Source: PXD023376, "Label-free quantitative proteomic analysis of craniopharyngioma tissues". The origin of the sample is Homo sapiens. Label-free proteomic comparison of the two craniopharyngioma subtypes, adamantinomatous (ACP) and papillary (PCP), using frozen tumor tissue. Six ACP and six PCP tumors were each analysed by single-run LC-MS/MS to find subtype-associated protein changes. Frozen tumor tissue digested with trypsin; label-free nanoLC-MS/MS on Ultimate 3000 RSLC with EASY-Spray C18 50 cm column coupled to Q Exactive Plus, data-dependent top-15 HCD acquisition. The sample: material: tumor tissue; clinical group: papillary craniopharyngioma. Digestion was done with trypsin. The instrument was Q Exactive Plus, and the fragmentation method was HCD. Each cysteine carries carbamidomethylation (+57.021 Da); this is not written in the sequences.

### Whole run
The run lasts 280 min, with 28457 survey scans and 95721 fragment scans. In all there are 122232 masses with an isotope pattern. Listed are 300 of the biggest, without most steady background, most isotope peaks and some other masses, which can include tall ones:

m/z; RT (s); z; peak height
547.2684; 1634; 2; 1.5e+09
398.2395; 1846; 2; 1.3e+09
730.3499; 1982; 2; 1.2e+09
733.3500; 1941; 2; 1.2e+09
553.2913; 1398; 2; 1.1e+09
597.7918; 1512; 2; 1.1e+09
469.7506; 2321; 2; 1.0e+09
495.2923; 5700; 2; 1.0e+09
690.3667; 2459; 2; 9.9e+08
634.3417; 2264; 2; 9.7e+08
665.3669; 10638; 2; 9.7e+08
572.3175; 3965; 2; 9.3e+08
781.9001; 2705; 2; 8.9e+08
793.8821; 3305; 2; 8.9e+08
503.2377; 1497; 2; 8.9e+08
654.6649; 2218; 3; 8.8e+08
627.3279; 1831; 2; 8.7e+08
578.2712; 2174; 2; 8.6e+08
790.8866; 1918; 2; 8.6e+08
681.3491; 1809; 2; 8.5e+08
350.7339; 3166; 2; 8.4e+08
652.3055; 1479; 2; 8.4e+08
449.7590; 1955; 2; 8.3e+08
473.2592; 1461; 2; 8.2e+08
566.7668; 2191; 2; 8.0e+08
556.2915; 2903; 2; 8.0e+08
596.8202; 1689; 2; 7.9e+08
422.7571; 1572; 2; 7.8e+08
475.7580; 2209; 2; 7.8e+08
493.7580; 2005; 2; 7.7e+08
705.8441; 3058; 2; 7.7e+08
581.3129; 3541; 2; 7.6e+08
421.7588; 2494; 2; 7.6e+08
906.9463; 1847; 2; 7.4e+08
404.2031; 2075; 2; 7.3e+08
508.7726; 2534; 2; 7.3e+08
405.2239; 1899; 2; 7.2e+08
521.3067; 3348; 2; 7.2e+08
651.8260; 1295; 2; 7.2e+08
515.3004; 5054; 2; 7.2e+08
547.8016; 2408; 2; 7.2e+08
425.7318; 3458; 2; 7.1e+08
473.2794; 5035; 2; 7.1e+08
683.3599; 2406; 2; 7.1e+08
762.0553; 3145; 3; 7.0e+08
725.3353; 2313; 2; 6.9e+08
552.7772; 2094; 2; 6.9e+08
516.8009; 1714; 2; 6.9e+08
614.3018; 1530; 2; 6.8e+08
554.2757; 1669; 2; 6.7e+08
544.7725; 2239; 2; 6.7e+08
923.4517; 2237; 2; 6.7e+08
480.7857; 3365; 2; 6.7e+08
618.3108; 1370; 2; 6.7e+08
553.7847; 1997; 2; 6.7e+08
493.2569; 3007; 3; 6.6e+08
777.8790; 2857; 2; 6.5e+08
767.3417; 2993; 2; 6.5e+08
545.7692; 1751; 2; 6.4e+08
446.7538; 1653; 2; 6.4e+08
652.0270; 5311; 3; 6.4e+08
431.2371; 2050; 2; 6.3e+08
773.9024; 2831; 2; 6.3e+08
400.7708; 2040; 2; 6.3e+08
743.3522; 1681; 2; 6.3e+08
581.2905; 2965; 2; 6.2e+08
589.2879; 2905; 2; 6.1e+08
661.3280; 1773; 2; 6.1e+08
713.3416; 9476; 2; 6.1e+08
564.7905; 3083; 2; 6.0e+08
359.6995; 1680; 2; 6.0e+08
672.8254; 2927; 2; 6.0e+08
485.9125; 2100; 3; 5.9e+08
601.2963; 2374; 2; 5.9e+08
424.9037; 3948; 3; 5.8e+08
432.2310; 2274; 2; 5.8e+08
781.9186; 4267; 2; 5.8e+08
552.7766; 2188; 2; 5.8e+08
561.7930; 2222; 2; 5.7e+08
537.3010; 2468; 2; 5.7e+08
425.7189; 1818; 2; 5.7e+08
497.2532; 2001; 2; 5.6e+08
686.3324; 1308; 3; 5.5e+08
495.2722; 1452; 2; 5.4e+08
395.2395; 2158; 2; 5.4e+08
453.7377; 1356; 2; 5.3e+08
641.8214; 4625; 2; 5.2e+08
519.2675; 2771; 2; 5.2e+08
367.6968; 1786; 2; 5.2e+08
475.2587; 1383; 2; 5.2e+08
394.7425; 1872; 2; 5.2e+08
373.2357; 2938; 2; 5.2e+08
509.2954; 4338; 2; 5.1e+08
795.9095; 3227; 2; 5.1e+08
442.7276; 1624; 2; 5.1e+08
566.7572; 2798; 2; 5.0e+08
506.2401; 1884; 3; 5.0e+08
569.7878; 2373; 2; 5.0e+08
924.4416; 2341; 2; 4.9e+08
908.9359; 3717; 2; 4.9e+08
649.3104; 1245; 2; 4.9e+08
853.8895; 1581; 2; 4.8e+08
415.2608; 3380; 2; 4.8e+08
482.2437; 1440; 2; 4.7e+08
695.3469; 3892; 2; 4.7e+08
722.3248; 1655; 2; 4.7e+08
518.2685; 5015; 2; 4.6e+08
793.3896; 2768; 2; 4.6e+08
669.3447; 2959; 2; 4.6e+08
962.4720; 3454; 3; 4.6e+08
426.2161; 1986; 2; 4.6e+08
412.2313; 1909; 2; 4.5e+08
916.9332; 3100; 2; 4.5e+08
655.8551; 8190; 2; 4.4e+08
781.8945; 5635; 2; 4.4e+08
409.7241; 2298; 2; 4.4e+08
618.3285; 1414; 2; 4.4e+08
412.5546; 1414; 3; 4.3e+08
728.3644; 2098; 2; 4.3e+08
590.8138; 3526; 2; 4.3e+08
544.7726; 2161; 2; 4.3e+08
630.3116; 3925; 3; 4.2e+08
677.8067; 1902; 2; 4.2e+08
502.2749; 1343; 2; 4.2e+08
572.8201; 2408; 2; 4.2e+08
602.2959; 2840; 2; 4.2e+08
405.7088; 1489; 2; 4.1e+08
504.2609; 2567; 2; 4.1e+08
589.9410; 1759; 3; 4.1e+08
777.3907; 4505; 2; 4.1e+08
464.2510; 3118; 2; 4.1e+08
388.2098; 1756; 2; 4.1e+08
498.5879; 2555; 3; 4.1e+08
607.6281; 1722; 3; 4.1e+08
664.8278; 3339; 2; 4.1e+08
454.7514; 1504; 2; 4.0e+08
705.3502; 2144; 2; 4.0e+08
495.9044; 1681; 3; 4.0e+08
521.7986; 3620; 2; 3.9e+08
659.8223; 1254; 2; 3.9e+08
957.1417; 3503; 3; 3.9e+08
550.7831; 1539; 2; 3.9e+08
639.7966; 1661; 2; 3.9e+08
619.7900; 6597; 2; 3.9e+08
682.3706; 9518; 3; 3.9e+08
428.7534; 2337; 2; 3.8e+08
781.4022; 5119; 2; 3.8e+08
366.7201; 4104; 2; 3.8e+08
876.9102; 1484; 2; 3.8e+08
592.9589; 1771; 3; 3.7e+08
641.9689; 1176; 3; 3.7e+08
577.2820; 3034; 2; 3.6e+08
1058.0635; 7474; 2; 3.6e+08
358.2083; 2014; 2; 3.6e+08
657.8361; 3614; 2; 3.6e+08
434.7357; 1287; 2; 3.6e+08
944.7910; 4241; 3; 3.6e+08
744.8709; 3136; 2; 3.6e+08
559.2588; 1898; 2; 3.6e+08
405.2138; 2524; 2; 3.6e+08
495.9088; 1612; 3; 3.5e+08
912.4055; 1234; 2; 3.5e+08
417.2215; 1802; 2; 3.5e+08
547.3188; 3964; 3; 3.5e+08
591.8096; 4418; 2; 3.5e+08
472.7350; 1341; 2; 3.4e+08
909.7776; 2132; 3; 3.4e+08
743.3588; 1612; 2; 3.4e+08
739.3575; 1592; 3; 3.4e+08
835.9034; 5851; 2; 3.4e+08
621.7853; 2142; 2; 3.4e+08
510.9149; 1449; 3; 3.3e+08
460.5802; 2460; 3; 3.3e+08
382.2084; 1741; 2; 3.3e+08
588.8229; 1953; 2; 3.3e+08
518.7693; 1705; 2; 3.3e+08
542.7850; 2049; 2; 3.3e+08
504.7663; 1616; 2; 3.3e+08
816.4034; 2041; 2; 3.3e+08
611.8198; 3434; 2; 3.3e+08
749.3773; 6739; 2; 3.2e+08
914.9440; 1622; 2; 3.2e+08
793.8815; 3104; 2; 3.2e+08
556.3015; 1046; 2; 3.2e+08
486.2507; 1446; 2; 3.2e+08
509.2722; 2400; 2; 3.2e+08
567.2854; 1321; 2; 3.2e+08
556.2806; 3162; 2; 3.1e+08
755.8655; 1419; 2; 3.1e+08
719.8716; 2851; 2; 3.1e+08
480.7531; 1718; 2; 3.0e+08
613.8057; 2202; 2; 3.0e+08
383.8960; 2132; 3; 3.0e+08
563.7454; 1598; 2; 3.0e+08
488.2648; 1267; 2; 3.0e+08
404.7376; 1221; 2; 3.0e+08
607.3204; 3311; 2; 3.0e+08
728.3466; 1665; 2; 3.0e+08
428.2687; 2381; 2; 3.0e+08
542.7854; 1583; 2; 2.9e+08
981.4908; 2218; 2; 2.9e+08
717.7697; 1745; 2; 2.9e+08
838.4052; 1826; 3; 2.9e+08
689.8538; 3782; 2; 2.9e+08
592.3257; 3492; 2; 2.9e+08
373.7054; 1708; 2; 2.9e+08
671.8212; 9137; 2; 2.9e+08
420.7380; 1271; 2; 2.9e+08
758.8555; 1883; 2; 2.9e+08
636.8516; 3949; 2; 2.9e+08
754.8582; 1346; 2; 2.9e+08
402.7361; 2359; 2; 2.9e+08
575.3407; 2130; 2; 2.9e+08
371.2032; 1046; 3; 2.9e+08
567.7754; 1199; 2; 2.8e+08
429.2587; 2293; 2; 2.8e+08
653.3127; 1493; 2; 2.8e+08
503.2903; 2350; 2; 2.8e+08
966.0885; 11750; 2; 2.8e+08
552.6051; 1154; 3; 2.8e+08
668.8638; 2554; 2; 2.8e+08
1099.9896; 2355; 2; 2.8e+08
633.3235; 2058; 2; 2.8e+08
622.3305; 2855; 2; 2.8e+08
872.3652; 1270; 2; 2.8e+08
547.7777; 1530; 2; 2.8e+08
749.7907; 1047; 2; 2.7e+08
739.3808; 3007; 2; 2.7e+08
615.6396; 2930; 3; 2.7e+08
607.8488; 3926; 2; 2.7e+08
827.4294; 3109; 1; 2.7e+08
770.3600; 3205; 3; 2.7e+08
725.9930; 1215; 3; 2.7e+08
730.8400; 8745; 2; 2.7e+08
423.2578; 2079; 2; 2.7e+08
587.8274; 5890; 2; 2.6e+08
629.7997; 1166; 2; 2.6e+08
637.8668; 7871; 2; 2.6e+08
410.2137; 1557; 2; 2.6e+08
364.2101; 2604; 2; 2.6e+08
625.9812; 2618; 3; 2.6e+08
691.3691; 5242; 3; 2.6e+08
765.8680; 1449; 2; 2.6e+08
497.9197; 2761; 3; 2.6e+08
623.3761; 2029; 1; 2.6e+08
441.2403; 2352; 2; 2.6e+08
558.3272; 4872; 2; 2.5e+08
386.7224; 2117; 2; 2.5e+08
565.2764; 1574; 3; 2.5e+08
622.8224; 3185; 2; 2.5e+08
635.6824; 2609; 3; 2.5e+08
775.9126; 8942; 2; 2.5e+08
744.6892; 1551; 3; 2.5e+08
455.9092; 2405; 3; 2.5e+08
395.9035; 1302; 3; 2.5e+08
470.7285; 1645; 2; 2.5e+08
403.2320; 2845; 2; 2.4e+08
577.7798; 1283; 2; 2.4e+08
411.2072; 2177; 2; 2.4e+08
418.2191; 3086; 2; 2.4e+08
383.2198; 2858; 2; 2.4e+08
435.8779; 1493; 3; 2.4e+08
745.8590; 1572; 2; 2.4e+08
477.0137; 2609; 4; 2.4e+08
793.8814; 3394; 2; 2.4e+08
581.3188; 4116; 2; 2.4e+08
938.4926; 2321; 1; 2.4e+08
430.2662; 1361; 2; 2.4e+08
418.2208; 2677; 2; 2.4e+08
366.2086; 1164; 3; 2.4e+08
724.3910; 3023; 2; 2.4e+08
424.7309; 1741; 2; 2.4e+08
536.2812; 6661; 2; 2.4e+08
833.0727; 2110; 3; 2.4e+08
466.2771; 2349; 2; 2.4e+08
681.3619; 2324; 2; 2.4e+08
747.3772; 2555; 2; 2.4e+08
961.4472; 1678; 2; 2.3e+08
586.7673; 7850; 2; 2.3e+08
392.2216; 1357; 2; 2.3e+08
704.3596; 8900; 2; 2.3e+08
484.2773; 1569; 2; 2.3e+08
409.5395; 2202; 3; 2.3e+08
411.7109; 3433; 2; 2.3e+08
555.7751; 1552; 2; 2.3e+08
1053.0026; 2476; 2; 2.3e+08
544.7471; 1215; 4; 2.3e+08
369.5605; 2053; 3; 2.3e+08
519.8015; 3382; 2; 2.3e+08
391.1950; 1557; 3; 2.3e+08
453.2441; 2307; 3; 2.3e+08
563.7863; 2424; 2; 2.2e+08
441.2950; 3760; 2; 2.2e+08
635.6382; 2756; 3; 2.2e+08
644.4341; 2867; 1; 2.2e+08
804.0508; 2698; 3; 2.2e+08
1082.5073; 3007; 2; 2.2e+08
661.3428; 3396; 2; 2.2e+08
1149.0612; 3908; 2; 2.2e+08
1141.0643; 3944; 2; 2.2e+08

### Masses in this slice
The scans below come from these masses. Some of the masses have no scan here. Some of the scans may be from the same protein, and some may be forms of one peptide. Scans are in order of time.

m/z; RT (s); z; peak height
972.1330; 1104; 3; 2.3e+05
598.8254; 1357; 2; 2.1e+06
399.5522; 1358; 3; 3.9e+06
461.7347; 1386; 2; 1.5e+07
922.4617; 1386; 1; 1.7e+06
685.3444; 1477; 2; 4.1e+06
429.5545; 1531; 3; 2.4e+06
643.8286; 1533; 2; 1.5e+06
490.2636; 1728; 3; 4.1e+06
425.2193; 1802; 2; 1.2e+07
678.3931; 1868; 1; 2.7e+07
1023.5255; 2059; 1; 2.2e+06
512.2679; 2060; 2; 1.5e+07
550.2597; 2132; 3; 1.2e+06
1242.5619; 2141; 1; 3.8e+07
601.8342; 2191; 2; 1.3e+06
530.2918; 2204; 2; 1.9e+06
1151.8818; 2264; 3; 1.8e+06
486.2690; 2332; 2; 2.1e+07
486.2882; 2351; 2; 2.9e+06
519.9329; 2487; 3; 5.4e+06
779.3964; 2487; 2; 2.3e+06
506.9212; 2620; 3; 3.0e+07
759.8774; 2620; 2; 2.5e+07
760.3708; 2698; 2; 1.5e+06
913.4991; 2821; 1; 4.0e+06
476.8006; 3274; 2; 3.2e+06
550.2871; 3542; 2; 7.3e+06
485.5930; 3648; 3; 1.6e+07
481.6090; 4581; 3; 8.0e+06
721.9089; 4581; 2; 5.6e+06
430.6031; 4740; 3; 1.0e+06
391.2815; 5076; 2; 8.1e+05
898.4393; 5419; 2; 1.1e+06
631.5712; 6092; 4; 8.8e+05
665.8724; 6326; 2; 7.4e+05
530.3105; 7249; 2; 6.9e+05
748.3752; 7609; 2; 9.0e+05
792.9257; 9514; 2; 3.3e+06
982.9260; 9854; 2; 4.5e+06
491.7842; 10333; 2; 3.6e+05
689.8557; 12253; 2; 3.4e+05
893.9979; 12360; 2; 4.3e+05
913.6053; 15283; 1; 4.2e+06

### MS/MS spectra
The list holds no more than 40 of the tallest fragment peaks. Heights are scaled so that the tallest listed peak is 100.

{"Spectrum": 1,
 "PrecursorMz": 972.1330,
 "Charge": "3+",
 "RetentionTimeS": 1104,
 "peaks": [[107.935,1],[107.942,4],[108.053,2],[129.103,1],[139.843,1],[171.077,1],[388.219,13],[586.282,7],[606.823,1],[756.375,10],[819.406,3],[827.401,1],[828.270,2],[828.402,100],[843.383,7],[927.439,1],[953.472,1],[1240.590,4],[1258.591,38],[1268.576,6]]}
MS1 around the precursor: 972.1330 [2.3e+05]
Call: no reliable match

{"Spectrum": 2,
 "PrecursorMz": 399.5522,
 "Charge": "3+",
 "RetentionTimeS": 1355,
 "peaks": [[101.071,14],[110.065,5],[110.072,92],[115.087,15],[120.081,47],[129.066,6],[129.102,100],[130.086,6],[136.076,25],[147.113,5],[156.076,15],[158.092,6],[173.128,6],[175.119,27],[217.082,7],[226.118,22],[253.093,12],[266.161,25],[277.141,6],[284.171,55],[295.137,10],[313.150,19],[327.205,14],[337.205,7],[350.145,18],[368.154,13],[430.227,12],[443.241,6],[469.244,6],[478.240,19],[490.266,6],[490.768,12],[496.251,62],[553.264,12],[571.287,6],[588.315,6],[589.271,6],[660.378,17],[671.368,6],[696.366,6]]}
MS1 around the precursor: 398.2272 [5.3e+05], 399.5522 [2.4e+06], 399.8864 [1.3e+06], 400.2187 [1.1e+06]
Call: FKPQSLPDHK
Assignment confidence: 0.99
From: Tissue alpha-L-fucosidase (FUCA1, P04066)
Marked peaks:
101.071,Imm-Q
110.072,Imm-H
120.081,Imm-F
129.102,y1-H2O
130.086,y1-NH3
147.113,y1
226.118,PQ internal
253.093,DH internal
266.161,y2-H2O
284.171,y2
295.137,PQS-H2O internal
313.150,PQS internal
350.145,PDH internal
478.240,y4-H2O
496.251,y4
571.287,b5-NH3
588.315,b5
696.366,y6

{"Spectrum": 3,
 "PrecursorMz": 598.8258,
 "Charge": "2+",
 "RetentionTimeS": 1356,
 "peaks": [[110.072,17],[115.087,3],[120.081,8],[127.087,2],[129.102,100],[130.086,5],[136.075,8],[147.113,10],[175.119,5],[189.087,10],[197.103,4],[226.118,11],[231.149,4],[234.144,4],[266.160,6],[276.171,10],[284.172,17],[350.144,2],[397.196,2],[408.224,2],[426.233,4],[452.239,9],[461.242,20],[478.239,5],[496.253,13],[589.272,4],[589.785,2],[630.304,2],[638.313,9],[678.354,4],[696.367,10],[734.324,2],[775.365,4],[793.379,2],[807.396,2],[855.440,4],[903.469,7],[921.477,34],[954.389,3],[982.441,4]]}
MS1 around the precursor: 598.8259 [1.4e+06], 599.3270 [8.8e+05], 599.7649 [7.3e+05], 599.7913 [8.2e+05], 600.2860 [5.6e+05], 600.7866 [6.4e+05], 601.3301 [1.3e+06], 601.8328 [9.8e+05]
Same neutral mass as scan 2, at another charge and at about the same time. The peaks in common include scan 2's y1, y2, y4 and y6.
Call: FKPQSLPDHK
Assignment confidence: 0.99
From: Tissue alpha-L-fucosidase (FUCA1, P04066)
Marked peaks:
110.072,Imm-H
120.081,Imm-F
129.102,y1-H2O
130.086,y1-NH3
147.113,y1
226.118,PQ internal
266.160,y2-H2O
276.171,b2
284.172,y2
350.144,PDH internal
426.233,PQSL internal
452.239,y8-H2O^2
461.242,y8^2
478.239,y4-H2O
496.253,y4
638.313,PQSLPD internal
678.354,y6-H2O
696.367,y6
807.396,y7-NH3
903.469,y8-H2O
921.477,y8

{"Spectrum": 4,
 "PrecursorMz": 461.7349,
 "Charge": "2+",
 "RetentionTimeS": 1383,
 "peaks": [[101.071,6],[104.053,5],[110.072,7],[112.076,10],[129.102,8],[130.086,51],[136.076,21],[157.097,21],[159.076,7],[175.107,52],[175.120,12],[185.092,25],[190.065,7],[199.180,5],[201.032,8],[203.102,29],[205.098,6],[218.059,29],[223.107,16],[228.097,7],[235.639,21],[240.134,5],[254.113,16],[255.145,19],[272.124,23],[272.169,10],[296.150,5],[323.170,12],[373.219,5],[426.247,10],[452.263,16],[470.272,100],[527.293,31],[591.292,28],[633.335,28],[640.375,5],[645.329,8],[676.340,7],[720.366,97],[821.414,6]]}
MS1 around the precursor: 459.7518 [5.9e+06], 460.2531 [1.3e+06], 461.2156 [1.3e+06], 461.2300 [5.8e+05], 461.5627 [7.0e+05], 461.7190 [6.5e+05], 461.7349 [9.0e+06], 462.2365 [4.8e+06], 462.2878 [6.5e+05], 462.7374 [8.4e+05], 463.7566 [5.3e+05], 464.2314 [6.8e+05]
Call: TTSYPTPR
Assignment confidence: 0.99
From: Claudin-1 (CLDN1, O95832)
Marked peaks:
136.076,Imm-Y
175.107,a2
175.120,y1
185.092,b2-H2O
203.102,b2
235.639,y4^2
255.145,y2-NH3
272.124,b3-H2O
272.169,y2
373.219,y3
452.263,y4-H2O
470.272,y4
633.335,y5
720.366,y6
821.414,y7

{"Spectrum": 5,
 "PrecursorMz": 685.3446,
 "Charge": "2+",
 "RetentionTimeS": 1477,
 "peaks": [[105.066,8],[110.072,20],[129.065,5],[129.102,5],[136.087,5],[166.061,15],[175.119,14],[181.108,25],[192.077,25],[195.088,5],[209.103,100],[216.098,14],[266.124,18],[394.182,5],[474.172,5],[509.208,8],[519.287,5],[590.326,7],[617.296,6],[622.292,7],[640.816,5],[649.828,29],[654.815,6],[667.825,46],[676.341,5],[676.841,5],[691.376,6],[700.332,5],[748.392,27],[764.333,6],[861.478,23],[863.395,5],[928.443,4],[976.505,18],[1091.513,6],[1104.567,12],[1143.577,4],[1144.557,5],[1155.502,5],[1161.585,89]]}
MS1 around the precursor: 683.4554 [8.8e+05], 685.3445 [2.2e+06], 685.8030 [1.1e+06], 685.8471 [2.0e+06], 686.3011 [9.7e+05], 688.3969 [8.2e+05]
Call: AHNELGANSTSIR
Assignment confidence: 0.70
Alternatives: AHNEGLANSTSIR (0.20)
The order of two neighbouring residues is in doubt.
From: Immunoglobulin superfamily containing leucine-rich repeat protein 2 (ISLR2, Q6UXK2), if the peptide is right
Marked peaks (first sequence):
110.072,Imm-H
129.065,GA internal
175.119,y1
181.108,a2
209.103,b2
622.292,b6
640.816,y12-H2O^2
649.828,y12^2
676.341,precursor-H2O^2
676.841,precursor-H2O^2+i
748.392,y7
1143.577,y11-H2O
1144.557,y11-NH3
1161.585,y11

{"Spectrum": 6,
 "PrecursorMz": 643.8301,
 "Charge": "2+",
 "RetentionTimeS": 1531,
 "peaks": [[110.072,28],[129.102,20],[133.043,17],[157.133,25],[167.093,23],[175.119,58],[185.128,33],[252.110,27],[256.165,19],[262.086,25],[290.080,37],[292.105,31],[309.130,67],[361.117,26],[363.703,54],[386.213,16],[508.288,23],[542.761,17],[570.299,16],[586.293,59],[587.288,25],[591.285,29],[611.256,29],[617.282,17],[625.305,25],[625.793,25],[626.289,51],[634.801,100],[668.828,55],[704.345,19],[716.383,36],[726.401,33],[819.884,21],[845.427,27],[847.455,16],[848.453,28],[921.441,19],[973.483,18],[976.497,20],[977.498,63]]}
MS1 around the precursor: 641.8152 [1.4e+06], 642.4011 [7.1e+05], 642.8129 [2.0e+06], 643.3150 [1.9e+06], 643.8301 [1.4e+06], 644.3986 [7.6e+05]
Call: LAEQEAHYAVR
Assignment confidence: 0.99
From: GTPase IMAP family member 4 (GIMAP4, Q9NUV9)
Marked peaks:
110.072,Imm-H
157.133,a2
175.119,y1
185.128,b2
508.288,y4
542.761,y9-H2O^2
587.288,y10^2
716.383,y6
845.427,y7
973.483,y8

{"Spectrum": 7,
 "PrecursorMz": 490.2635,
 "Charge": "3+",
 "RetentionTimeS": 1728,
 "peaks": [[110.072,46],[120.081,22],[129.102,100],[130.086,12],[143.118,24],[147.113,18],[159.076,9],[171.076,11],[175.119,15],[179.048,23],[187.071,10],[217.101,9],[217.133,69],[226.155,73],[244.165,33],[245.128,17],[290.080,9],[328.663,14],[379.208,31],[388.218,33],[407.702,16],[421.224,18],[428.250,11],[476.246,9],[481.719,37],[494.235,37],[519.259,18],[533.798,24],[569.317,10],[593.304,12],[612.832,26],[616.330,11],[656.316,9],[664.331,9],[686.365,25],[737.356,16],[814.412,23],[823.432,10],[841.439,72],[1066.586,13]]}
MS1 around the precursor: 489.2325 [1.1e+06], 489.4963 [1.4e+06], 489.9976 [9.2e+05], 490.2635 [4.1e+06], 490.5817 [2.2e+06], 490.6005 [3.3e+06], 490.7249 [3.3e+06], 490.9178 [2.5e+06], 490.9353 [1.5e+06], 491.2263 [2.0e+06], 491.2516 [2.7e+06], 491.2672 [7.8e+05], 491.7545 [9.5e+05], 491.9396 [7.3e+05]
Call: PFSAPKPQTSPSPK
Assignment confidence: 0.99
From: Adenylyl cyclase-associated protein 1 (CAP1, Q01518)
Marked peaks:
120.081,Imm-F
129.102,y1-H2O
130.086,y1-NH3
147.113,y1
217.133,a2
226.155,y2-H2O
244.165,y2
245.128,b2
421.224,y8^2
428.250,y4
533.798,y10^2
569.317,y11^2
612.832,y12^2
616.330,y6
686.365,y13^2
823.432,y8-H2O
841.439,y8
1066.586,y10

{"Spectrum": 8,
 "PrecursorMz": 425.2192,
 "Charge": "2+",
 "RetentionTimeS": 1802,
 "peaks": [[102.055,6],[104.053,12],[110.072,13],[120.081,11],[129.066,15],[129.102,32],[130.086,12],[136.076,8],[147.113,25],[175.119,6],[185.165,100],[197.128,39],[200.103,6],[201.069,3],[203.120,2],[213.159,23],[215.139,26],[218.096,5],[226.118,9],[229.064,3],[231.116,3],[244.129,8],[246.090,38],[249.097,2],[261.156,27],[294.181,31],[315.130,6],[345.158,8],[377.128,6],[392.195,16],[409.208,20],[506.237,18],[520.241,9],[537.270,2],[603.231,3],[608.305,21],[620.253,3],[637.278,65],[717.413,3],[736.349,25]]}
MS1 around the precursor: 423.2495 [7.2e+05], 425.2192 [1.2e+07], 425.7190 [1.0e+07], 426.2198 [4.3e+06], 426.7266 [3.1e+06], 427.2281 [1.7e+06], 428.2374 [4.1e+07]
Call: IVMNMNK
Assignment confidence: 0.99
From: Very-long-chain 3-oxoacyl-CoA reductase (HSD17B12, Q53GQ0)
Marked peaks:
104.053,Imm-M
129.102,y1-H2O
130.086,y1-NH3
147.113,y1
185.165,a2
203.120,VM-CO internal
213.159,b2
218.096,MN-CO internal
231.116,VM internal
244.129,y2-NH3
246.090,MN internal
261.156,y2
345.158,VMN internal
377.128,MNM internal
392.195,y3
506.237,y4
620.253,y5-NH3
637.278,y5
736.349,y6

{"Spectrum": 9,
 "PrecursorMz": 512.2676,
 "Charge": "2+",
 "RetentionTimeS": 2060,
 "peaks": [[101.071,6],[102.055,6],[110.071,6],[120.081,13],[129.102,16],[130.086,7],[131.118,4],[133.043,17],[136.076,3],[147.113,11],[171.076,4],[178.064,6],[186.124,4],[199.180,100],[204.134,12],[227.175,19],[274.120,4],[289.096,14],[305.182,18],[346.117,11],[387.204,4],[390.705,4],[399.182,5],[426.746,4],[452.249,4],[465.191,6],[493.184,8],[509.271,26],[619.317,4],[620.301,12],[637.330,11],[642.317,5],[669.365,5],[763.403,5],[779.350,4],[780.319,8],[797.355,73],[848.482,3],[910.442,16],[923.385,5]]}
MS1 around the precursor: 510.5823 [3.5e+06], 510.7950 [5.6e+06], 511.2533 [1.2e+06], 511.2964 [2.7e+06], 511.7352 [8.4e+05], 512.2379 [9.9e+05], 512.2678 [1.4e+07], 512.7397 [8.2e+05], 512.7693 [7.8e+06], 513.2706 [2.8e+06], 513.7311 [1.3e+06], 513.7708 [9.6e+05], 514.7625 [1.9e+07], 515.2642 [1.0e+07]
Call: IICQGFTGK
Assignment confidence: 0.99
From: Succinate--CoA ligase [ADP/GDP-forming] subunit alpha, mitochondrial (SUCLG1, P53597)
Marked peaks:
101.071,Imm-Q
120.081,Imm-F
129.102,y1-H2O
130.086,y1-NH3
133.043,Imm-C(cam)
147.113,y1
186.124,y2-H2O
199.180,a2
204.134,y2
227.175,b2
274.120,IC internal
289.096,CQ internal
305.182,y3
346.117,CQG internal
387.204,b3
399.182,y7^2
452.249,y4
493.184,CQGF internal
509.271,y5
619.317,y6-H2O
620.301,y6-NH3
637.330,y6
779.350,y7-H2O
797.355,y7
910.442,y8

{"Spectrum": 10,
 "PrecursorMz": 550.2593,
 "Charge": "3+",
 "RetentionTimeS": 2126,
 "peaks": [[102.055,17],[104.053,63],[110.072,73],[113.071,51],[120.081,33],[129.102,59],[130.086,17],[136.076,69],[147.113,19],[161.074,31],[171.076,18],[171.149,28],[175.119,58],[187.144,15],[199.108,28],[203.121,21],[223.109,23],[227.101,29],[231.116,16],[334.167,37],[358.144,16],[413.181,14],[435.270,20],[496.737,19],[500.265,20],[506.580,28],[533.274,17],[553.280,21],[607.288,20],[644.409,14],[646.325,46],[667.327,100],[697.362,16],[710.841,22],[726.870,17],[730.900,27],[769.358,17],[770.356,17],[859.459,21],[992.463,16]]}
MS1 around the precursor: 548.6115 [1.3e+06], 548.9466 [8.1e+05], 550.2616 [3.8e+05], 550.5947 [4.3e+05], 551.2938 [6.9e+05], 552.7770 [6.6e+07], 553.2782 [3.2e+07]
Call: MPEWLSTHPSHGNR
Assignment confidence: 0.90
From: Metalloendopeptidase OMA1, mitochondrial (OMA1, Q96E52)
Marked peaks:
102.055,Imm-E
104.053,Imm-M
110.072,Imm-H
175.119,y1
334.167,y6^2
358.144,b3
413.181,PEW internal
496.737,y9^2
506.580,y13^3
553.280,y10^2
646.325,y11^2
667.327,y6
710.841,y12^2
992.463,y9

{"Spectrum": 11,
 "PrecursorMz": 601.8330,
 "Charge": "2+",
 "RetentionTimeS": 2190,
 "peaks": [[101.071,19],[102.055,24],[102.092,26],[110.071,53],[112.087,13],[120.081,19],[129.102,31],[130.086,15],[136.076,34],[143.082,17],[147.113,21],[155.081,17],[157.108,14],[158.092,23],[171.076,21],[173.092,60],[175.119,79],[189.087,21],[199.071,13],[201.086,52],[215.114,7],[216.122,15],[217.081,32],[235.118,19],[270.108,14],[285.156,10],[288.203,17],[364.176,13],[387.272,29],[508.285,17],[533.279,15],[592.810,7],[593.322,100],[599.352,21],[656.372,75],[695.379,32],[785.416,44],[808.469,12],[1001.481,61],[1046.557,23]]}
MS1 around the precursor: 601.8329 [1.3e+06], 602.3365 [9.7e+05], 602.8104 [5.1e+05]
Call: RGVVGPELYGR
Assignment confidence: 0.90
From: Epiplakin (EPPK1, P58107)
Marked peaks:
102.055,Imm-E
112.087,Imm-R-NH3
136.076,Imm-Y
157.108,y1-H2O
158.092,y1-NH3
175.119,y1
215.114,y2-NH3
508.285,y4
593.322,precursor-NH3^2
695.379,b7
808.469,b8
1046.557,y10

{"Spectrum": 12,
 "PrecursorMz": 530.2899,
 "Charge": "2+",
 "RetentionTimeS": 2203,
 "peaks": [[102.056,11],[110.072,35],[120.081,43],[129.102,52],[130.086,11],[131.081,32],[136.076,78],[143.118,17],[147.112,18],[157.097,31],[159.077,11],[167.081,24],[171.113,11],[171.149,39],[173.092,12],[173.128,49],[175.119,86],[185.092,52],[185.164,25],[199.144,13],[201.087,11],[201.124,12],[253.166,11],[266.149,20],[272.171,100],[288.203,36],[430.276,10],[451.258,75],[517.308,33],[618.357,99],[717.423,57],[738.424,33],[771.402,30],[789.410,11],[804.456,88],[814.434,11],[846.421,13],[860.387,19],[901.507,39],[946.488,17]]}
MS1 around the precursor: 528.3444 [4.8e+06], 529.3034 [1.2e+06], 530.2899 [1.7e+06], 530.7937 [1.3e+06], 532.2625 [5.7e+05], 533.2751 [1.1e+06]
Call: SAPSVTSAALR
Assignment confidence: 0.99
From: Aflatoxin B1 aldehyde reductase member 2 (AKR7A2, O43488)
Marked peaks:
131.081,a2
157.097,PS-CO internal
159.077,b2
167.081,PS-H2O internal
173.128,VT-CO internal
175.119,y1
185.092,PS internal
201.124,VT internal
288.203,y2
430.276,y4
451.258,y9^2
517.308,y5
618.357,y6
717.423,y7
804.456,y8
901.507,y9

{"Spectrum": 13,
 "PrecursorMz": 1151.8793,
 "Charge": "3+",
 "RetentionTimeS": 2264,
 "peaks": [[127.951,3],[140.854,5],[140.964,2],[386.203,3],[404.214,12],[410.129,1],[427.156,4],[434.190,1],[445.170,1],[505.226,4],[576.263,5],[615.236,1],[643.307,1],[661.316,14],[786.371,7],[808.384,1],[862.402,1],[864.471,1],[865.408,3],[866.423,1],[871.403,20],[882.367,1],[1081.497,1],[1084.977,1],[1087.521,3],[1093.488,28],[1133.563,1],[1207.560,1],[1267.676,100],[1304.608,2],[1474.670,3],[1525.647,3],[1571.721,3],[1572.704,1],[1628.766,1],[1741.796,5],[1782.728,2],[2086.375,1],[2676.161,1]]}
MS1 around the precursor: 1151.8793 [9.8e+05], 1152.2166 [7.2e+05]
Call: SSFLVDCSKAGSN(deam)MLLIGVHGPTTPCEEVSMK at M+1
Assignment confidence: 0.35
Alternatives: SSFLVDCSKAGSNMLLIGVHGPTTPCEEVSMK at M+2 (0.25); another sequence or form (0.40)
The 1 Da shift has two readings: isotope or deamidation.
From: Filamin-B (FLNB, O75369), if the peptide is right
Marked peaks (first sequence):
576.263,y5-NH3
786.371,y14^2
862.402,y16-H2O^2
871.403,y16^2
882.367,y7
1571.721,y14
1628.766,y15
1741.796,y16

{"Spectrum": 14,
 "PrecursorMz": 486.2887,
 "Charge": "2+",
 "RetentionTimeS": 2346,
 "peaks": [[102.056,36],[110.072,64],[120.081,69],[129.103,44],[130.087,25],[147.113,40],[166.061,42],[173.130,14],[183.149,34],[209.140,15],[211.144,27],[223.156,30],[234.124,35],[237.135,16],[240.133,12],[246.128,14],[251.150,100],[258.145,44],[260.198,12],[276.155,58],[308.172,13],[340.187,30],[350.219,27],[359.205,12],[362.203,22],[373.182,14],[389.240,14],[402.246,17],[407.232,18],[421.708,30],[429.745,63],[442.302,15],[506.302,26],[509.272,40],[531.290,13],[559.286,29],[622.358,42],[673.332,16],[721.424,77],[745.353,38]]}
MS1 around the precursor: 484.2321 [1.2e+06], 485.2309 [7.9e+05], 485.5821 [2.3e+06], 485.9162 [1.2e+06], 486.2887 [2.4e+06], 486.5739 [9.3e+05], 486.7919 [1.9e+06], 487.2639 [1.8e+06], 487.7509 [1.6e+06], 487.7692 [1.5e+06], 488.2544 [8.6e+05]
Call: LHVIFGGTK
Assignment confidence: 0.99
From: Endoplasmic reticulum transmembrane helix translocase (ATP13A1, Q9HD20)
Marked peaks:
110.072,Imm-H
120.081,Imm-F
129.103,y1-H2O
130.087,y1-NH3
147.113,y1
209.140,HV-CO internal
223.156,a2
237.135,HV internal
251.150,b2
350.219,b3
362.203,y4
429.745,y8^2
509.272,y5
622.358,y6
721.424,y7
Likely also present: RTTAENEFVM(ox)LK (3+), giving y2 260.198, b3 359.205, y3 407.232, y4 506.302, b5 559.286

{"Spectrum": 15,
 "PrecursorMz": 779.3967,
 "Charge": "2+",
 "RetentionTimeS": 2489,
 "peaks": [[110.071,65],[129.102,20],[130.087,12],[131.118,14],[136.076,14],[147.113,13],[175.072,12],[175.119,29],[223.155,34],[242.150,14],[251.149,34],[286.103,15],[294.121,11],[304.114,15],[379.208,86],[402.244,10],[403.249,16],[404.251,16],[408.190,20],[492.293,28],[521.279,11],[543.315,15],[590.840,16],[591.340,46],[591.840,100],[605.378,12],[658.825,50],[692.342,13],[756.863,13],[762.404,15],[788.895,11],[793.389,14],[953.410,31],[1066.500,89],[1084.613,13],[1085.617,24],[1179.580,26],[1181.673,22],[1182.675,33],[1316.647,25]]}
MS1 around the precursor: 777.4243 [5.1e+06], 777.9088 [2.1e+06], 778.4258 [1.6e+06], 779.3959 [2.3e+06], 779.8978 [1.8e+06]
Call: IQHILCTGNLCTK
Assignment confidence: 0.99
From: Vacuolar protein sorting-associated protein 29 (VPS29, Q9UBQ0)
Marked peaks:
110.071,Imm-H
129.102,y1-H2O
130.087,y1-NH3
147.113,y1
223.155,HI-CO internal
242.150,b2
251.149,HI internal
379.208,b3
408.190,y3
492.293,b4
521.279,y4
605.378,b5
658.825,y11^2
692.342,y6
793.389,y7
953.410,y8
1066.500,y9
1179.580,y10
1316.647,y11

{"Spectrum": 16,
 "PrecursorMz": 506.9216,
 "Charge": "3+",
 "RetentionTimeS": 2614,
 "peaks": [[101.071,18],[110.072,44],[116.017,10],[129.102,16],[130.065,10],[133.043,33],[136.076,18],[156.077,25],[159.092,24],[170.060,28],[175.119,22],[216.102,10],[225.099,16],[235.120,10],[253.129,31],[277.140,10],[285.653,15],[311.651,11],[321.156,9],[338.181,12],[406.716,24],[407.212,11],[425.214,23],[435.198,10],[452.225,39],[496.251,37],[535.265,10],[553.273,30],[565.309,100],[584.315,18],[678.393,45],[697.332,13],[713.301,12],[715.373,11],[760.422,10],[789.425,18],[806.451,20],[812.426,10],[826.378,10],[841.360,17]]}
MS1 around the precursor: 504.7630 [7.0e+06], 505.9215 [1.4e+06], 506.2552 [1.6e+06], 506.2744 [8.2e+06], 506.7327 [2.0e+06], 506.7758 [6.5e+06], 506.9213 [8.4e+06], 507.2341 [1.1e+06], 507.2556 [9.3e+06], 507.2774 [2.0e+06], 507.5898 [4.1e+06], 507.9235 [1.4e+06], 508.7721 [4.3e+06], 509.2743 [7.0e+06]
Call: HSSLAGCQIINYR
Assignment confidence: 0.99
From: Clathrin heavy chain 1 (CLTC, Q00610)
Marked peaks:
101.071,Imm-Q
110.072,Imm-H
133.043,Imm-C(cam)
136.076,Imm-Y
175.119,y1
225.099,b2
277.140,b6^2
321.156,y2-NH3
338.181,y2
425.214,b4
435.198,y3-NH3
452.225,y3
496.251,b5
535.265,b6-H2O
553.273,b6
565.309,y4
678.393,y5
713.301,b7
789.425,y6-NH3
806.451,y6
841.360,b8

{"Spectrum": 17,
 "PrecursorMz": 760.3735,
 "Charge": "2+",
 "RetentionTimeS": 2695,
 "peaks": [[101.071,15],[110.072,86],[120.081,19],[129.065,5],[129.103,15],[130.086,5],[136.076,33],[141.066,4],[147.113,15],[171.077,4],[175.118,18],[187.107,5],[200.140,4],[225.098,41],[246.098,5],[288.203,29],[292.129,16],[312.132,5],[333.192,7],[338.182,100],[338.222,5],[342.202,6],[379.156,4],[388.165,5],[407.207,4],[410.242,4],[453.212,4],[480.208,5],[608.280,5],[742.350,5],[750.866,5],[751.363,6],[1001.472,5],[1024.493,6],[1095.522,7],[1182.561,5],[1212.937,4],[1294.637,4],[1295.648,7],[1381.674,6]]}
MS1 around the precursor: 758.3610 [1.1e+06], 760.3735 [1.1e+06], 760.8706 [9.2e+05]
Compared with scan 16, this peptide measures about 0.99 Da heavier. Shared peaks include scan 16's b2, y1 and y2. Shifted by that mass: that scan's y3 to 453.212.
Call: HSSLAGCQIIN(deam)YR
Assignment confidence: 0.99
From: Clathrin heavy chain 1 (CLTC, Q00610)
Marked peaks:
101.071,Imm-Q
110.072,Imm-H
129.065,AG internal
136.076,Imm-Y
175.118,y1
225.098,b2
312.132,b3
338.182,y2
342.202,IIN(deam) internal
407.207,b4-H2O
453.212,y3
751.363,precursor-H2O^2
1024.493,y8
1095.522,y9
1182.561,b11
1295.648,y11

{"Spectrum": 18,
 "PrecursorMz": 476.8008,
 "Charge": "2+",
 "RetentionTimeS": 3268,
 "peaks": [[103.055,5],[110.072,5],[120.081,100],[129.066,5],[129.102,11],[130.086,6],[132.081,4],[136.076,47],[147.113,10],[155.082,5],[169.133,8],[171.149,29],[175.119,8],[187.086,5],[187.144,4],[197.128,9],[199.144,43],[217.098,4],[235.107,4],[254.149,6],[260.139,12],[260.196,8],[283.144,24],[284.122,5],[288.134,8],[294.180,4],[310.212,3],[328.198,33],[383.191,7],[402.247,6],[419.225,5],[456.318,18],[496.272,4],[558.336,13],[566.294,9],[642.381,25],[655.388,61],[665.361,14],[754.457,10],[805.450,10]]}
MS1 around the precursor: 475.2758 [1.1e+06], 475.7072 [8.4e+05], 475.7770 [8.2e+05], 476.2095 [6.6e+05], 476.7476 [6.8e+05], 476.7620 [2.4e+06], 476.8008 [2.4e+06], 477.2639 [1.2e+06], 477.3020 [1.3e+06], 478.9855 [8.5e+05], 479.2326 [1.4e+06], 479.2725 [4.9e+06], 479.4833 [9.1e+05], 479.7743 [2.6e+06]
Call: VVVPGVVGAR
Assignment confidence: 0.99
From: Sulfite oxidase, mitochondrial (SUOX, P51687)
Marked peaks:
171.149,a2
175.119,y1
199.144,b2
254.149,VPG internal
328.198,y7^2
402.247,y4
558.336,y6
655.388,y7
754.457,y8

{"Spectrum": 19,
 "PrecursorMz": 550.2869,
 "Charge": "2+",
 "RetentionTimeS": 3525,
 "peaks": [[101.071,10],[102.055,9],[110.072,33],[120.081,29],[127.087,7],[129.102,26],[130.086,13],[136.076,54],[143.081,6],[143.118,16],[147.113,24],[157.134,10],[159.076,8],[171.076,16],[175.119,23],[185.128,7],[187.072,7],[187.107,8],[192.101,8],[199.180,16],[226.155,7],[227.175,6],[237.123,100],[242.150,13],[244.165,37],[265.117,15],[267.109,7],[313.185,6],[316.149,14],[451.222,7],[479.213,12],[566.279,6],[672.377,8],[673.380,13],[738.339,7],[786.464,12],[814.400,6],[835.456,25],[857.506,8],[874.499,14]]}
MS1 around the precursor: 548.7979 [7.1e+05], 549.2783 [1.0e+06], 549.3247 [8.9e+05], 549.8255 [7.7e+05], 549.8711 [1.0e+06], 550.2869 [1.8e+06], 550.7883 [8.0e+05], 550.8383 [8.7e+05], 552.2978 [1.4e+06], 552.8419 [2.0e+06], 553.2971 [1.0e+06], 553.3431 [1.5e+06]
Call: TYSVEYLPK
Assignment confidence: 0.99
From: Filamin-B (FLNB, O75369)
Marked peaks:
102.055,Imm-E
129.102,y1-H2O
130.086,y1-NH3
136.076,Imm-Y
147.113,y1
187.107,SV internal
226.155,y2-H2O
237.123,a2
244.165,y2
265.117,b2
316.149,SVE internal
451.222,b4
479.213,YSVE internal
835.456,y7

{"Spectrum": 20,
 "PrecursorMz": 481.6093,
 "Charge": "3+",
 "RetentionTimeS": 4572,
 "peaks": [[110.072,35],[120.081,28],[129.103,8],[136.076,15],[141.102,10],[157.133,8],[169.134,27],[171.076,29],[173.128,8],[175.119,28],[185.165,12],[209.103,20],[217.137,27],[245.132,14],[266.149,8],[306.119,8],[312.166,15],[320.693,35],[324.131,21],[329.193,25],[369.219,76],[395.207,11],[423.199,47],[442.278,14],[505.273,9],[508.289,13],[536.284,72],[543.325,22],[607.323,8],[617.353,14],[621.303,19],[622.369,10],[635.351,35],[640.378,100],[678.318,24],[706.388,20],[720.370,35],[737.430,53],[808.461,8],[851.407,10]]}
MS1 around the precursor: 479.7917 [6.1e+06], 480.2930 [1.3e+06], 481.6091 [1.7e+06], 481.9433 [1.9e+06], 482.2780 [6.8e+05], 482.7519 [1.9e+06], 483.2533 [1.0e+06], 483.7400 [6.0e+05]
Call: HADVIVAPPTLPGR
Assignment confidence: 0.99
From: Calcium-activated chloride channel regulator 4 (CLCA4, Q14CN2)
Marked peaks:
110.072,Imm-H
175.119,y1
209.103,b2
266.149,APP internal
306.119,b3-H2O
312.166,y3-NH3
320.693,y6^2
324.131,b3
329.193,y3
369.219,y7^2
423.199,b4
442.278,y4
508.289,a5
536.284,b5
543.325,y5
622.369,y6-H2O
635.351,b6
640.378,y6
706.388,b7
737.430,y7
808.461,y8

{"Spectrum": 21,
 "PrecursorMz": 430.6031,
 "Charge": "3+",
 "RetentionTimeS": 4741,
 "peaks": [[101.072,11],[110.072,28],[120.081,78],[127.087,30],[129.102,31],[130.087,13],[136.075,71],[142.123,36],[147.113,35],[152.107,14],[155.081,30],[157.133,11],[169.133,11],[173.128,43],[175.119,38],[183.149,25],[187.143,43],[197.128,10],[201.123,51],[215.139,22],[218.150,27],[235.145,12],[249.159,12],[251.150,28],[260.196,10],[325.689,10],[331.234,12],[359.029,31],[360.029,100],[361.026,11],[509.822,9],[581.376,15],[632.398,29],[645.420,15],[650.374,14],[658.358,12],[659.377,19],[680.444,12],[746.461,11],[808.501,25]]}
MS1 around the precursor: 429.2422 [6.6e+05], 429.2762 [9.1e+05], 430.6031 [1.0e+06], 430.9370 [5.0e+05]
Call: LTGPIQVIHLAK
Assignment confidence: 0.99
From: FYN-binding protein 1 (FYB1, O15117)
Marked peaks:
101.072,Imm-Q
110.072,Imm-H
129.102,y1-H2O
130.087,y1-NH3
147.113,y1
187.143,a2
197.128,b2-H2O
201.123,y2-NH3
215.139,b2
218.150,y2
331.234,y3
509.822,y9^2
581.376,y5
680.444,y6
808.501,y7

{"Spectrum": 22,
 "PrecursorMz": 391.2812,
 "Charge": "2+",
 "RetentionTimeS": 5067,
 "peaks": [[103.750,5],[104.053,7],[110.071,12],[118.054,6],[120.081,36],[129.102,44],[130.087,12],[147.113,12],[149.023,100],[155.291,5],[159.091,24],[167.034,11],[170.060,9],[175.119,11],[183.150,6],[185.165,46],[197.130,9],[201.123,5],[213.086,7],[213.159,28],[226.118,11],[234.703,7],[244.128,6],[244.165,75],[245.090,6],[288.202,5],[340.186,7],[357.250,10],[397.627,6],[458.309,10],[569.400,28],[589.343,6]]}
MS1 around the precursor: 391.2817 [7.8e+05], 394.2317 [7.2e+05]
Call: VLLVLPK
Assignment confidence: 0.98
From: SLIT-ROBO Rho GTPase-activating protein 2 (SRGAP2, O75044)
Marked peaks:
129.102,y1-H2O
130.087,y1-NH3
147.113,y1
185.165,a2
213.159,b2
244.165,y2
357.250,y3
569.400,y5

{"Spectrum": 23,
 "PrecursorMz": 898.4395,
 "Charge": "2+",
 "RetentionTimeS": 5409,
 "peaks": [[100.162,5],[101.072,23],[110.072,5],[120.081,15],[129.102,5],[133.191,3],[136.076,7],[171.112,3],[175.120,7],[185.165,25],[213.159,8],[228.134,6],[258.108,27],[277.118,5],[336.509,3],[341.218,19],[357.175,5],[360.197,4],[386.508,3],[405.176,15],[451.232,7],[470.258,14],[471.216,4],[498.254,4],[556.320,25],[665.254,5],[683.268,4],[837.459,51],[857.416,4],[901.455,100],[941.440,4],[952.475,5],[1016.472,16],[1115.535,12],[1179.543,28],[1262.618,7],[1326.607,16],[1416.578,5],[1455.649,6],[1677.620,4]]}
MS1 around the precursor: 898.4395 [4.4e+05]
Call: IVQEFYDPM(ox)TPVNAR
Assignment confidence: 0.99
From: Claudin-1 (CLDN1, O95832)
Marked peaks:
101.072,Imm-Q
120.081,Imm-F
136.076,Imm-Y
175.120,y1
185.165,a2
213.159,b2
228.134,VQ internal
258.108,QE internal
277.118,EF internal
341.218,b3
357.175,VQE internal
360.197,y3
405.176,QEF internal
451.232,y8^2
470.258,b4
556.320,y5
837.459,y8-CH4SO
901.455,y8
952.475,y9-CH4SO
1016.472,y9
1179.543,y10
1262.618,y11-CH4SO
1326.607,y11
1455.649,y12

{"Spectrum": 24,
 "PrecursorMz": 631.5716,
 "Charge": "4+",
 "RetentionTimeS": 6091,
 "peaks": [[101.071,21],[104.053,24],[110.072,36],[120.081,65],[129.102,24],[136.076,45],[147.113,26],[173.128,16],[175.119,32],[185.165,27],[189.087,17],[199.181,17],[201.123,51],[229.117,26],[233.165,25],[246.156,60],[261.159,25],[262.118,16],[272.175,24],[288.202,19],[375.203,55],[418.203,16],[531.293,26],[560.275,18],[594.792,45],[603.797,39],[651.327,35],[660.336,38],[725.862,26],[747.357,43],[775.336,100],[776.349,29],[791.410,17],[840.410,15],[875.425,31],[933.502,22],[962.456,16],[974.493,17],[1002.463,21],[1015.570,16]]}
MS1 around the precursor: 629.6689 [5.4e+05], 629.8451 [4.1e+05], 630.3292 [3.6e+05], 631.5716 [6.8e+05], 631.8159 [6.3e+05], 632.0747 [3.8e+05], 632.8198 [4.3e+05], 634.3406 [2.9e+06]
Call: KN(deam)GNHVANSPVSIMVVQSEIGDAR
Assignment confidence: 0.80
Alternatives: KNGN(deam)HVANSPVSIMVVQSEIGDAR (0.15)
Localization is not certain.
From: Filamin-B (FLNB, O75369)
Marked peaks (first sequence):
101.071,Imm-Q
104.053,Imm-M
110.072,Imm-H
173.128,SI-CO internal
175.119,y1
201.123,SI internal
246.156,y2
418.203,y4
531.293,y5
560.275,b11^2
594.792,b12-H2O^2
603.797,b12^2
651.327,b6
660.336,y6
725.862,b14^2
747.357,y7
875.425,y8
974.493,y9
1002.463,b10-H2O

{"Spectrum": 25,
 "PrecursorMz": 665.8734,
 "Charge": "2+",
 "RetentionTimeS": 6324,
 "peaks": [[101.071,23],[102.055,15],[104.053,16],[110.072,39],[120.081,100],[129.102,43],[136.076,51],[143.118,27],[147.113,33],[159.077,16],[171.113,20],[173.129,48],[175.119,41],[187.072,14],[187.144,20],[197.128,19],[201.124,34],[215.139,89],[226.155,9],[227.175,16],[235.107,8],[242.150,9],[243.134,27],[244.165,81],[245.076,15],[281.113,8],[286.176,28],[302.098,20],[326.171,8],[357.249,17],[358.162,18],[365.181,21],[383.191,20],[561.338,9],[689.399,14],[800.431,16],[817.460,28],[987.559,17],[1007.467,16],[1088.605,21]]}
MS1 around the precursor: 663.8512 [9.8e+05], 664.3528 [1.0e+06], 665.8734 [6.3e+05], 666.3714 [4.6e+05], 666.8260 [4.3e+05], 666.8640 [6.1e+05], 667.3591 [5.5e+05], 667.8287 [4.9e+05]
Call: ELTGIQQGFLPK
Assignment confidence: 0.99
From: BAG family molecular chaperone regulator 1 (BAG1, Q99933)
Marked peaks:
101.071,Imm-Q
102.055,a1
120.081,Imm-F
129.102,y1-H2O
143.118,GI-CO internal
147.113,y1
159.077,TG internal
171.113,GI internal
215.139,a2
226.155,y2-H2O
242.150,IQ internal
243.134,b2
244.165,y2
326.171,b3-H2O
357.249,y3
383.191,b4-H2O
561.338,y5
689.399,y6
800.431,y7-NH3
817.460,y7
987.559,y9
1088.605,y10

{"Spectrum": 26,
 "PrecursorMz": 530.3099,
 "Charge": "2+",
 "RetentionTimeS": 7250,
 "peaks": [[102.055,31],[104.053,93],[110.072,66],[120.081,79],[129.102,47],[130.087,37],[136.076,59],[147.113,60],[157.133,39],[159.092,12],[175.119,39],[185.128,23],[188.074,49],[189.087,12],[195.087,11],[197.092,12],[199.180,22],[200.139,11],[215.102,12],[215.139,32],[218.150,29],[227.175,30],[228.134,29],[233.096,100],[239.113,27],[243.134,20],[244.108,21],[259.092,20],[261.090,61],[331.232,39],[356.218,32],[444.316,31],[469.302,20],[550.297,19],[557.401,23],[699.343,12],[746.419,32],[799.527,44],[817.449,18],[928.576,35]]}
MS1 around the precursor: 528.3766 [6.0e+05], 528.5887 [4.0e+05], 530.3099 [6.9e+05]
Call: MEELLLLAK
Assignment confidence: 0.99
From: Transmembrane protein 62 (TMEM62, Q0P6H9)
Marked peaks:
102.055,Imm-E
104.053,Imm-M
129.102,y1-H2O
130.087,y1-NH3
147.113,y1
200.139,y2-H2O
218.150,y2
233.096,a2
261.090,b2
331.232,y3
356.218,ELL internal
444.316,y4
469.302,ELLL internal
557.401,y5
799.527,y7
928.576,y8

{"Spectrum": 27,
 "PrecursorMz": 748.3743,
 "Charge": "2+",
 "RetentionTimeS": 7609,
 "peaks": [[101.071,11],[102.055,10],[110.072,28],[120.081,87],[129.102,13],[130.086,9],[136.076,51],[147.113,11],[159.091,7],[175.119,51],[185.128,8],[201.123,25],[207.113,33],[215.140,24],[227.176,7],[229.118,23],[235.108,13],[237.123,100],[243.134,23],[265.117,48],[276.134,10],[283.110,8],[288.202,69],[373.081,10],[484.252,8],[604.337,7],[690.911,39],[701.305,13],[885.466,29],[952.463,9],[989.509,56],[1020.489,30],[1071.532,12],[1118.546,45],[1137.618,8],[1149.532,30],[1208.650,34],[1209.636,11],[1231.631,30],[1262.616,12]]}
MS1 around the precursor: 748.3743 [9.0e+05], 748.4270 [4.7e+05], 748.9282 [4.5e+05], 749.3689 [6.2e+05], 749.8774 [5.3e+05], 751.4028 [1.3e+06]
Call: TYLEGECLELLR
Assignment confidence: 0.90
From: HLA class I histocompatibility antigen, alpha chain F (HLA-F, P30511)
Marked peaks:
102.055,Imm-E
136.076,Imm-Y
175.119,y1
215.140,LE-CO internal
227.176,LL internal
237.123,a2
243.134,LE internal
265.117,b2
288.202,y2
989.509,y8
1118.546,y9
1231.631,y10

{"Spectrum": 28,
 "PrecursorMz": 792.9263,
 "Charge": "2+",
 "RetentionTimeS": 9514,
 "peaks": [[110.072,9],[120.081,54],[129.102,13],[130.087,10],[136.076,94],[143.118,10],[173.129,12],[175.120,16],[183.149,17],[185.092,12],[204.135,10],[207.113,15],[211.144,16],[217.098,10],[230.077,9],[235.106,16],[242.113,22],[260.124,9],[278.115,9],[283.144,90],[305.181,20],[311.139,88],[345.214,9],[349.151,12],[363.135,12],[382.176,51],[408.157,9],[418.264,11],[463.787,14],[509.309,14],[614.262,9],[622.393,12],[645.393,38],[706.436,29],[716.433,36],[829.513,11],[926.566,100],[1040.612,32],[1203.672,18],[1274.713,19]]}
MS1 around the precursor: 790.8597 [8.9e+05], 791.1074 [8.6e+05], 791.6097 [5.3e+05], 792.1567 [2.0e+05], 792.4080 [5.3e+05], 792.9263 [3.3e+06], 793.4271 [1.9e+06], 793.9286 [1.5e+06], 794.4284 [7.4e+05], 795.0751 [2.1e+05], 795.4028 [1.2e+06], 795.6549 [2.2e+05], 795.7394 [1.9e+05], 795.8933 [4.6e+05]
Call: FYAYNPLAGGLLTGK
Assignment confidence: 0.99
From: Aflatoxin B1 aldehyde reductase member 2 (AKR7A2, O43488) (or a close relative)
Marked peaks:
120.081,Imm-F
129.102,y1-H2O
130.087,y1-NH3
136.076,Imm-Y
183.149,PL-CO internal
204.135,y2
207.113,YA-CO internal
211.144,PL internal
235.106,YA internal
278.115,YN internal
283.144,a2
305.181,y3
311.139,b2
349.151,AYN internal
382.176,b3
418.264,y4
463.787,y10^2
509.309,PLAGGL internal
645.393,y7
716.433,y8
829.513,y9
926.566,y10
1040.612,y11
1203.672,y12
1274.713,y13

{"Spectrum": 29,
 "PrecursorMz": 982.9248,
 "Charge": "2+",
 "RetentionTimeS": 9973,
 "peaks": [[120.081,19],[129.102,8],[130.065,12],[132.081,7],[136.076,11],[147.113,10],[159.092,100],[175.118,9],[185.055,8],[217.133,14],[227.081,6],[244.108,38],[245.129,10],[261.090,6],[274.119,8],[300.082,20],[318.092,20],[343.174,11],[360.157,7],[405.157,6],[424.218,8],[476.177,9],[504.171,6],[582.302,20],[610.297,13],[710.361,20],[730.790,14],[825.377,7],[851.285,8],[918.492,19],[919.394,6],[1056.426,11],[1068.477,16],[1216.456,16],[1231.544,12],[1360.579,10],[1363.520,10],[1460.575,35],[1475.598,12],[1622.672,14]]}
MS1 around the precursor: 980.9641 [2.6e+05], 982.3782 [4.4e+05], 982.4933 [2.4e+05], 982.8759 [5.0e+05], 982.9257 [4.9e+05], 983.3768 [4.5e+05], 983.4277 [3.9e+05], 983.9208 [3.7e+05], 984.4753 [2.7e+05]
Call: WGVFDEYNEDQPFYR
Assignment confidence: 0.99
From: Calcium-activated chloride channel regulator 4 (CLCA4, Q14CN2)
Marked peaks:
120.081,Imm-F
136.076,Imm-Y
159.092,Imm-W
175.118,y1
217.133,PF-CO internal
244.108,b2
245.129,PF internal
343.174,b3
582.302,y4
710.361,y5
825.377,y6
1068.477,y8
1231.544,y9
1360.579,y10
1475.598,y11
1622.672,y12
Likely also present: DSDWPFCSDEDWNYK (2+), giving y1 147.113, b3 318.092, y3 424.218, b4 504.171, y4 610.297, y8 1056.426, y9 1216.456, y10 1363.520, y11 1460.575

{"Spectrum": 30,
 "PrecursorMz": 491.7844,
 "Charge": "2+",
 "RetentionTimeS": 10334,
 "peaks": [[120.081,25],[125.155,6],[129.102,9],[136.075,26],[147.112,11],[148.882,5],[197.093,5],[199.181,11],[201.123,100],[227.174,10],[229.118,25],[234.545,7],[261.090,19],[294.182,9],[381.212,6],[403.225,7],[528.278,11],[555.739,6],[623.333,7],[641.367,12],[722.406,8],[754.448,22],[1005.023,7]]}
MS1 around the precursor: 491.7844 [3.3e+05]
Call: DIILFSFK
Assignment confidence: 0.99
From: Intermembrane lipid transfer protein VPS13C (VPS13C, Q709C8)
Marked peaks:
120.081,Imm-F
129.102,y1-H2O
147.112,y1
199.181,II-CO internal
201.123,a2
227.174,II internal
229.118,b2
294.182,y2
381.212,y3
528.278,y4
641.367,y5
754.448,y6

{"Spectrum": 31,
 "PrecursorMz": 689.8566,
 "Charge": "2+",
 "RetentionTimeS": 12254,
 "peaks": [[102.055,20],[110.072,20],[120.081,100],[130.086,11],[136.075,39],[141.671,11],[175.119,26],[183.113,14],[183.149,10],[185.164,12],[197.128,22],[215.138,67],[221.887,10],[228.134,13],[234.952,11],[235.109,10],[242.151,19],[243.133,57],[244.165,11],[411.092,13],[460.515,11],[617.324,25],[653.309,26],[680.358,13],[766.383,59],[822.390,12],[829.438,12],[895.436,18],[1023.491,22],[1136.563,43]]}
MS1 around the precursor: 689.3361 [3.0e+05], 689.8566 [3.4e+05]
Call: ELLQELAEFMR
Assignment confidence: 0.99
From: Rho GTPase-activating protein 4 (ARHGAP4, P98171)
Marked peaks:
102.055,a1
120.081,Imm-F
175.119,y1
215.138,a2
242.151,LQ internal
243.133,b2
653.309,y5
766.383,y6
895.436,y7
1023.491,y8
1136.563,y9

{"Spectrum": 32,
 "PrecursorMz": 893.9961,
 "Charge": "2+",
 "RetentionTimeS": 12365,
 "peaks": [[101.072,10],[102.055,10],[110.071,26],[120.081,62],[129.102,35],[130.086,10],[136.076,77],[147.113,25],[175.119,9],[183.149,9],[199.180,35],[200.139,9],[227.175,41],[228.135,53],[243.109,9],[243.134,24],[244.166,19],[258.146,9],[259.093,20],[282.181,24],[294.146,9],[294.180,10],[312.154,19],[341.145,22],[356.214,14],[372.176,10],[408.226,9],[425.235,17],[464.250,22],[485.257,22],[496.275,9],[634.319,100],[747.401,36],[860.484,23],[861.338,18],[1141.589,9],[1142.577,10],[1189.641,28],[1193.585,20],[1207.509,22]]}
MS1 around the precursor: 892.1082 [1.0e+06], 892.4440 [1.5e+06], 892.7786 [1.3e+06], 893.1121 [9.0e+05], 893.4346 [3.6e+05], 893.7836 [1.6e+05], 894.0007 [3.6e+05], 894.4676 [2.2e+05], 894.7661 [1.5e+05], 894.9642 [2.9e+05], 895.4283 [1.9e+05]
Call: ILEEIDTLILPENFK
Assignment confidence: 0.99
From: BAG family molecular chaperone regulator 1 (BAG1, Q99933)
Marked peaks:
102.055,Imm-E
120.081,Imm-F
129.102,y1-H2O
130.086,y1-NH3
147.113,y1
199.180,a2
227.175,b2
243.134,LE internal
259.093,EE internal
294.180,y2
341.145,PEN internal
356.214,b3
372.176,LEE internal
408.226,y3
485.257,b4
634.319,y5
747.401,y6
860.484,y7
1189.641,y10

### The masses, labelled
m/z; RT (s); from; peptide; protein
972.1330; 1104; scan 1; unassigned; -
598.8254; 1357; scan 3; FKPQSLPDHK; FUCA1
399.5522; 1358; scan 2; FKPQSLPDHK; FUCA1
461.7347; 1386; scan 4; TTSYPTPR; CLDN1
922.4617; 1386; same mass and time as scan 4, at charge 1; TTSYPTPR; CLDN1
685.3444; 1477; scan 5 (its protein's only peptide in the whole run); AHNELGANSTSIR (uncertain); ISLR2, if the peptide is right (rests on one peptide)
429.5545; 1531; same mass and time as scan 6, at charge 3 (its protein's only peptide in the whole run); LAEQEAHYAVR; GIMAP4 (rests on one peptide)
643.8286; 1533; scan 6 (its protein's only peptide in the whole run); LAEQEAHYAVR; GIMAP4 (rests on one peptide)
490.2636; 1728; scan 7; PFSAPKPQTSPSPK; CAP1
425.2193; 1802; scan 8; IVMNMNK; HSD17B12
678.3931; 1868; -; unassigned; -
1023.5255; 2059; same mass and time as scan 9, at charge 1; IICQGFTGK; SUCLG1
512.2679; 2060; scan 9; IICQGFTGK; SUCLG1
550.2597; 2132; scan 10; MPEWLSTHPSHGNR; OMA1
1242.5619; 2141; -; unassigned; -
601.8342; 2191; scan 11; RGVVGPELYGR; EPPK1
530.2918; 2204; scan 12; SAPSVTSAALR; AKR7A2
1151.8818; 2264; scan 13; SSFLVDCSKAGSN(deam)MLLIGVHGPTTPCEEVSMK at M+1 (only a guess); FLNB, if the peptide is right
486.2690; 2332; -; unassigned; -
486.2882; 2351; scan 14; LHVIFGGTK; ATP13A1
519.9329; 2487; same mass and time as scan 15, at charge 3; IQHILCTGNLCTK; VPS29
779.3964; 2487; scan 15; IQHILCTGNLCTK; VPS29
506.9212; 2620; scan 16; HSSLAGCQIINYR; CLTC
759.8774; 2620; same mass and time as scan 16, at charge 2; HSSLAGCQIINYR; CLTC
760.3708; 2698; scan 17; HSSLAGCQIIN(deam)YR; CLTC
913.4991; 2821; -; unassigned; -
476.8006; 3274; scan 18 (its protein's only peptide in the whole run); VVVPGVVGAR; SUOX (rests on one peptide)
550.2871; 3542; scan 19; TYSVEYLPK; FLNB
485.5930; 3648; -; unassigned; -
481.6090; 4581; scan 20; HADVIVAPPTLPGR; CLCA4
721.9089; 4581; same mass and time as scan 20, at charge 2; HADVIVAPPTLPGR; CLCA4
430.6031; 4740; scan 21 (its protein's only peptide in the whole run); LTGPIQVIHLAK; FYB1 (rests on one peptide)
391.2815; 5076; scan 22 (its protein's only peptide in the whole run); VLLVLPK; SRGAP2 (rests on one peptide)
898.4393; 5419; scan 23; IVQEFYDPM(ox)TPVNAR; CLDN1
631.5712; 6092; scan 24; KN(deam)GNHVANSPVSIMVVQSEIGDAR (site uncertain); FLNB
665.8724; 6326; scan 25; ELTGIQQGFLPK; BAG1
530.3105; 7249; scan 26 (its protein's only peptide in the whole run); MEELLLLAK; TMEM62 (rests on one peptide)
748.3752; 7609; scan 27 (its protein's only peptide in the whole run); TYLEGECLELLR; HLA-F (rests on one peptide)
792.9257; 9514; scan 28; FYAYNPLAGGLLTGK; AKR7A2 (or a close relative)
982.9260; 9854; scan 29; WGVFDEYNEDQPFYR; CLCA4
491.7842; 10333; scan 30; DIILFSFK; VPS13C
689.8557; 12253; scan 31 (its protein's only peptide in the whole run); ELLQELAEFMR; ARHGAP4 (rests on one peptide)
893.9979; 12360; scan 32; ILEEIDTLILPENFK; BAG1
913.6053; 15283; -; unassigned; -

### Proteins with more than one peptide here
- Scans 4 and 23: 2 peptides of Claudin-1 (CLDN1, O95832). These scans cover residues 144-158 and 190-197 of its 211 residues.
- Scans 12 and 28: 2 peptides of Aflatoxin B1 aldehyde reductase member 2 (AKR7A2, O43488). These scans cover residues 222-236 and 287-297 of its 359 residues. 1 of the peptides could also come from a close relative.
- Scans 19 and 24: 2 peptides of Filamin-B (FLNB, O75369). These scans cover residues 314-322 and 1980-2003 of its 2602 residues. Scan 13 may belong here too.
- Scans 20 and 29: 2 peptides of Calcium-activated chloride channel regulator 4 (CLCA4, Q14CN2). These scans cover residues 100-113 and 162-176 of its 919 residues.
- Scans 25 and 32: 2 peptides of BAG family molecular chaperone regulator 1 (BAG1, Q99933). These scans cover residues 253-264 and 288-302 of its 345 residues.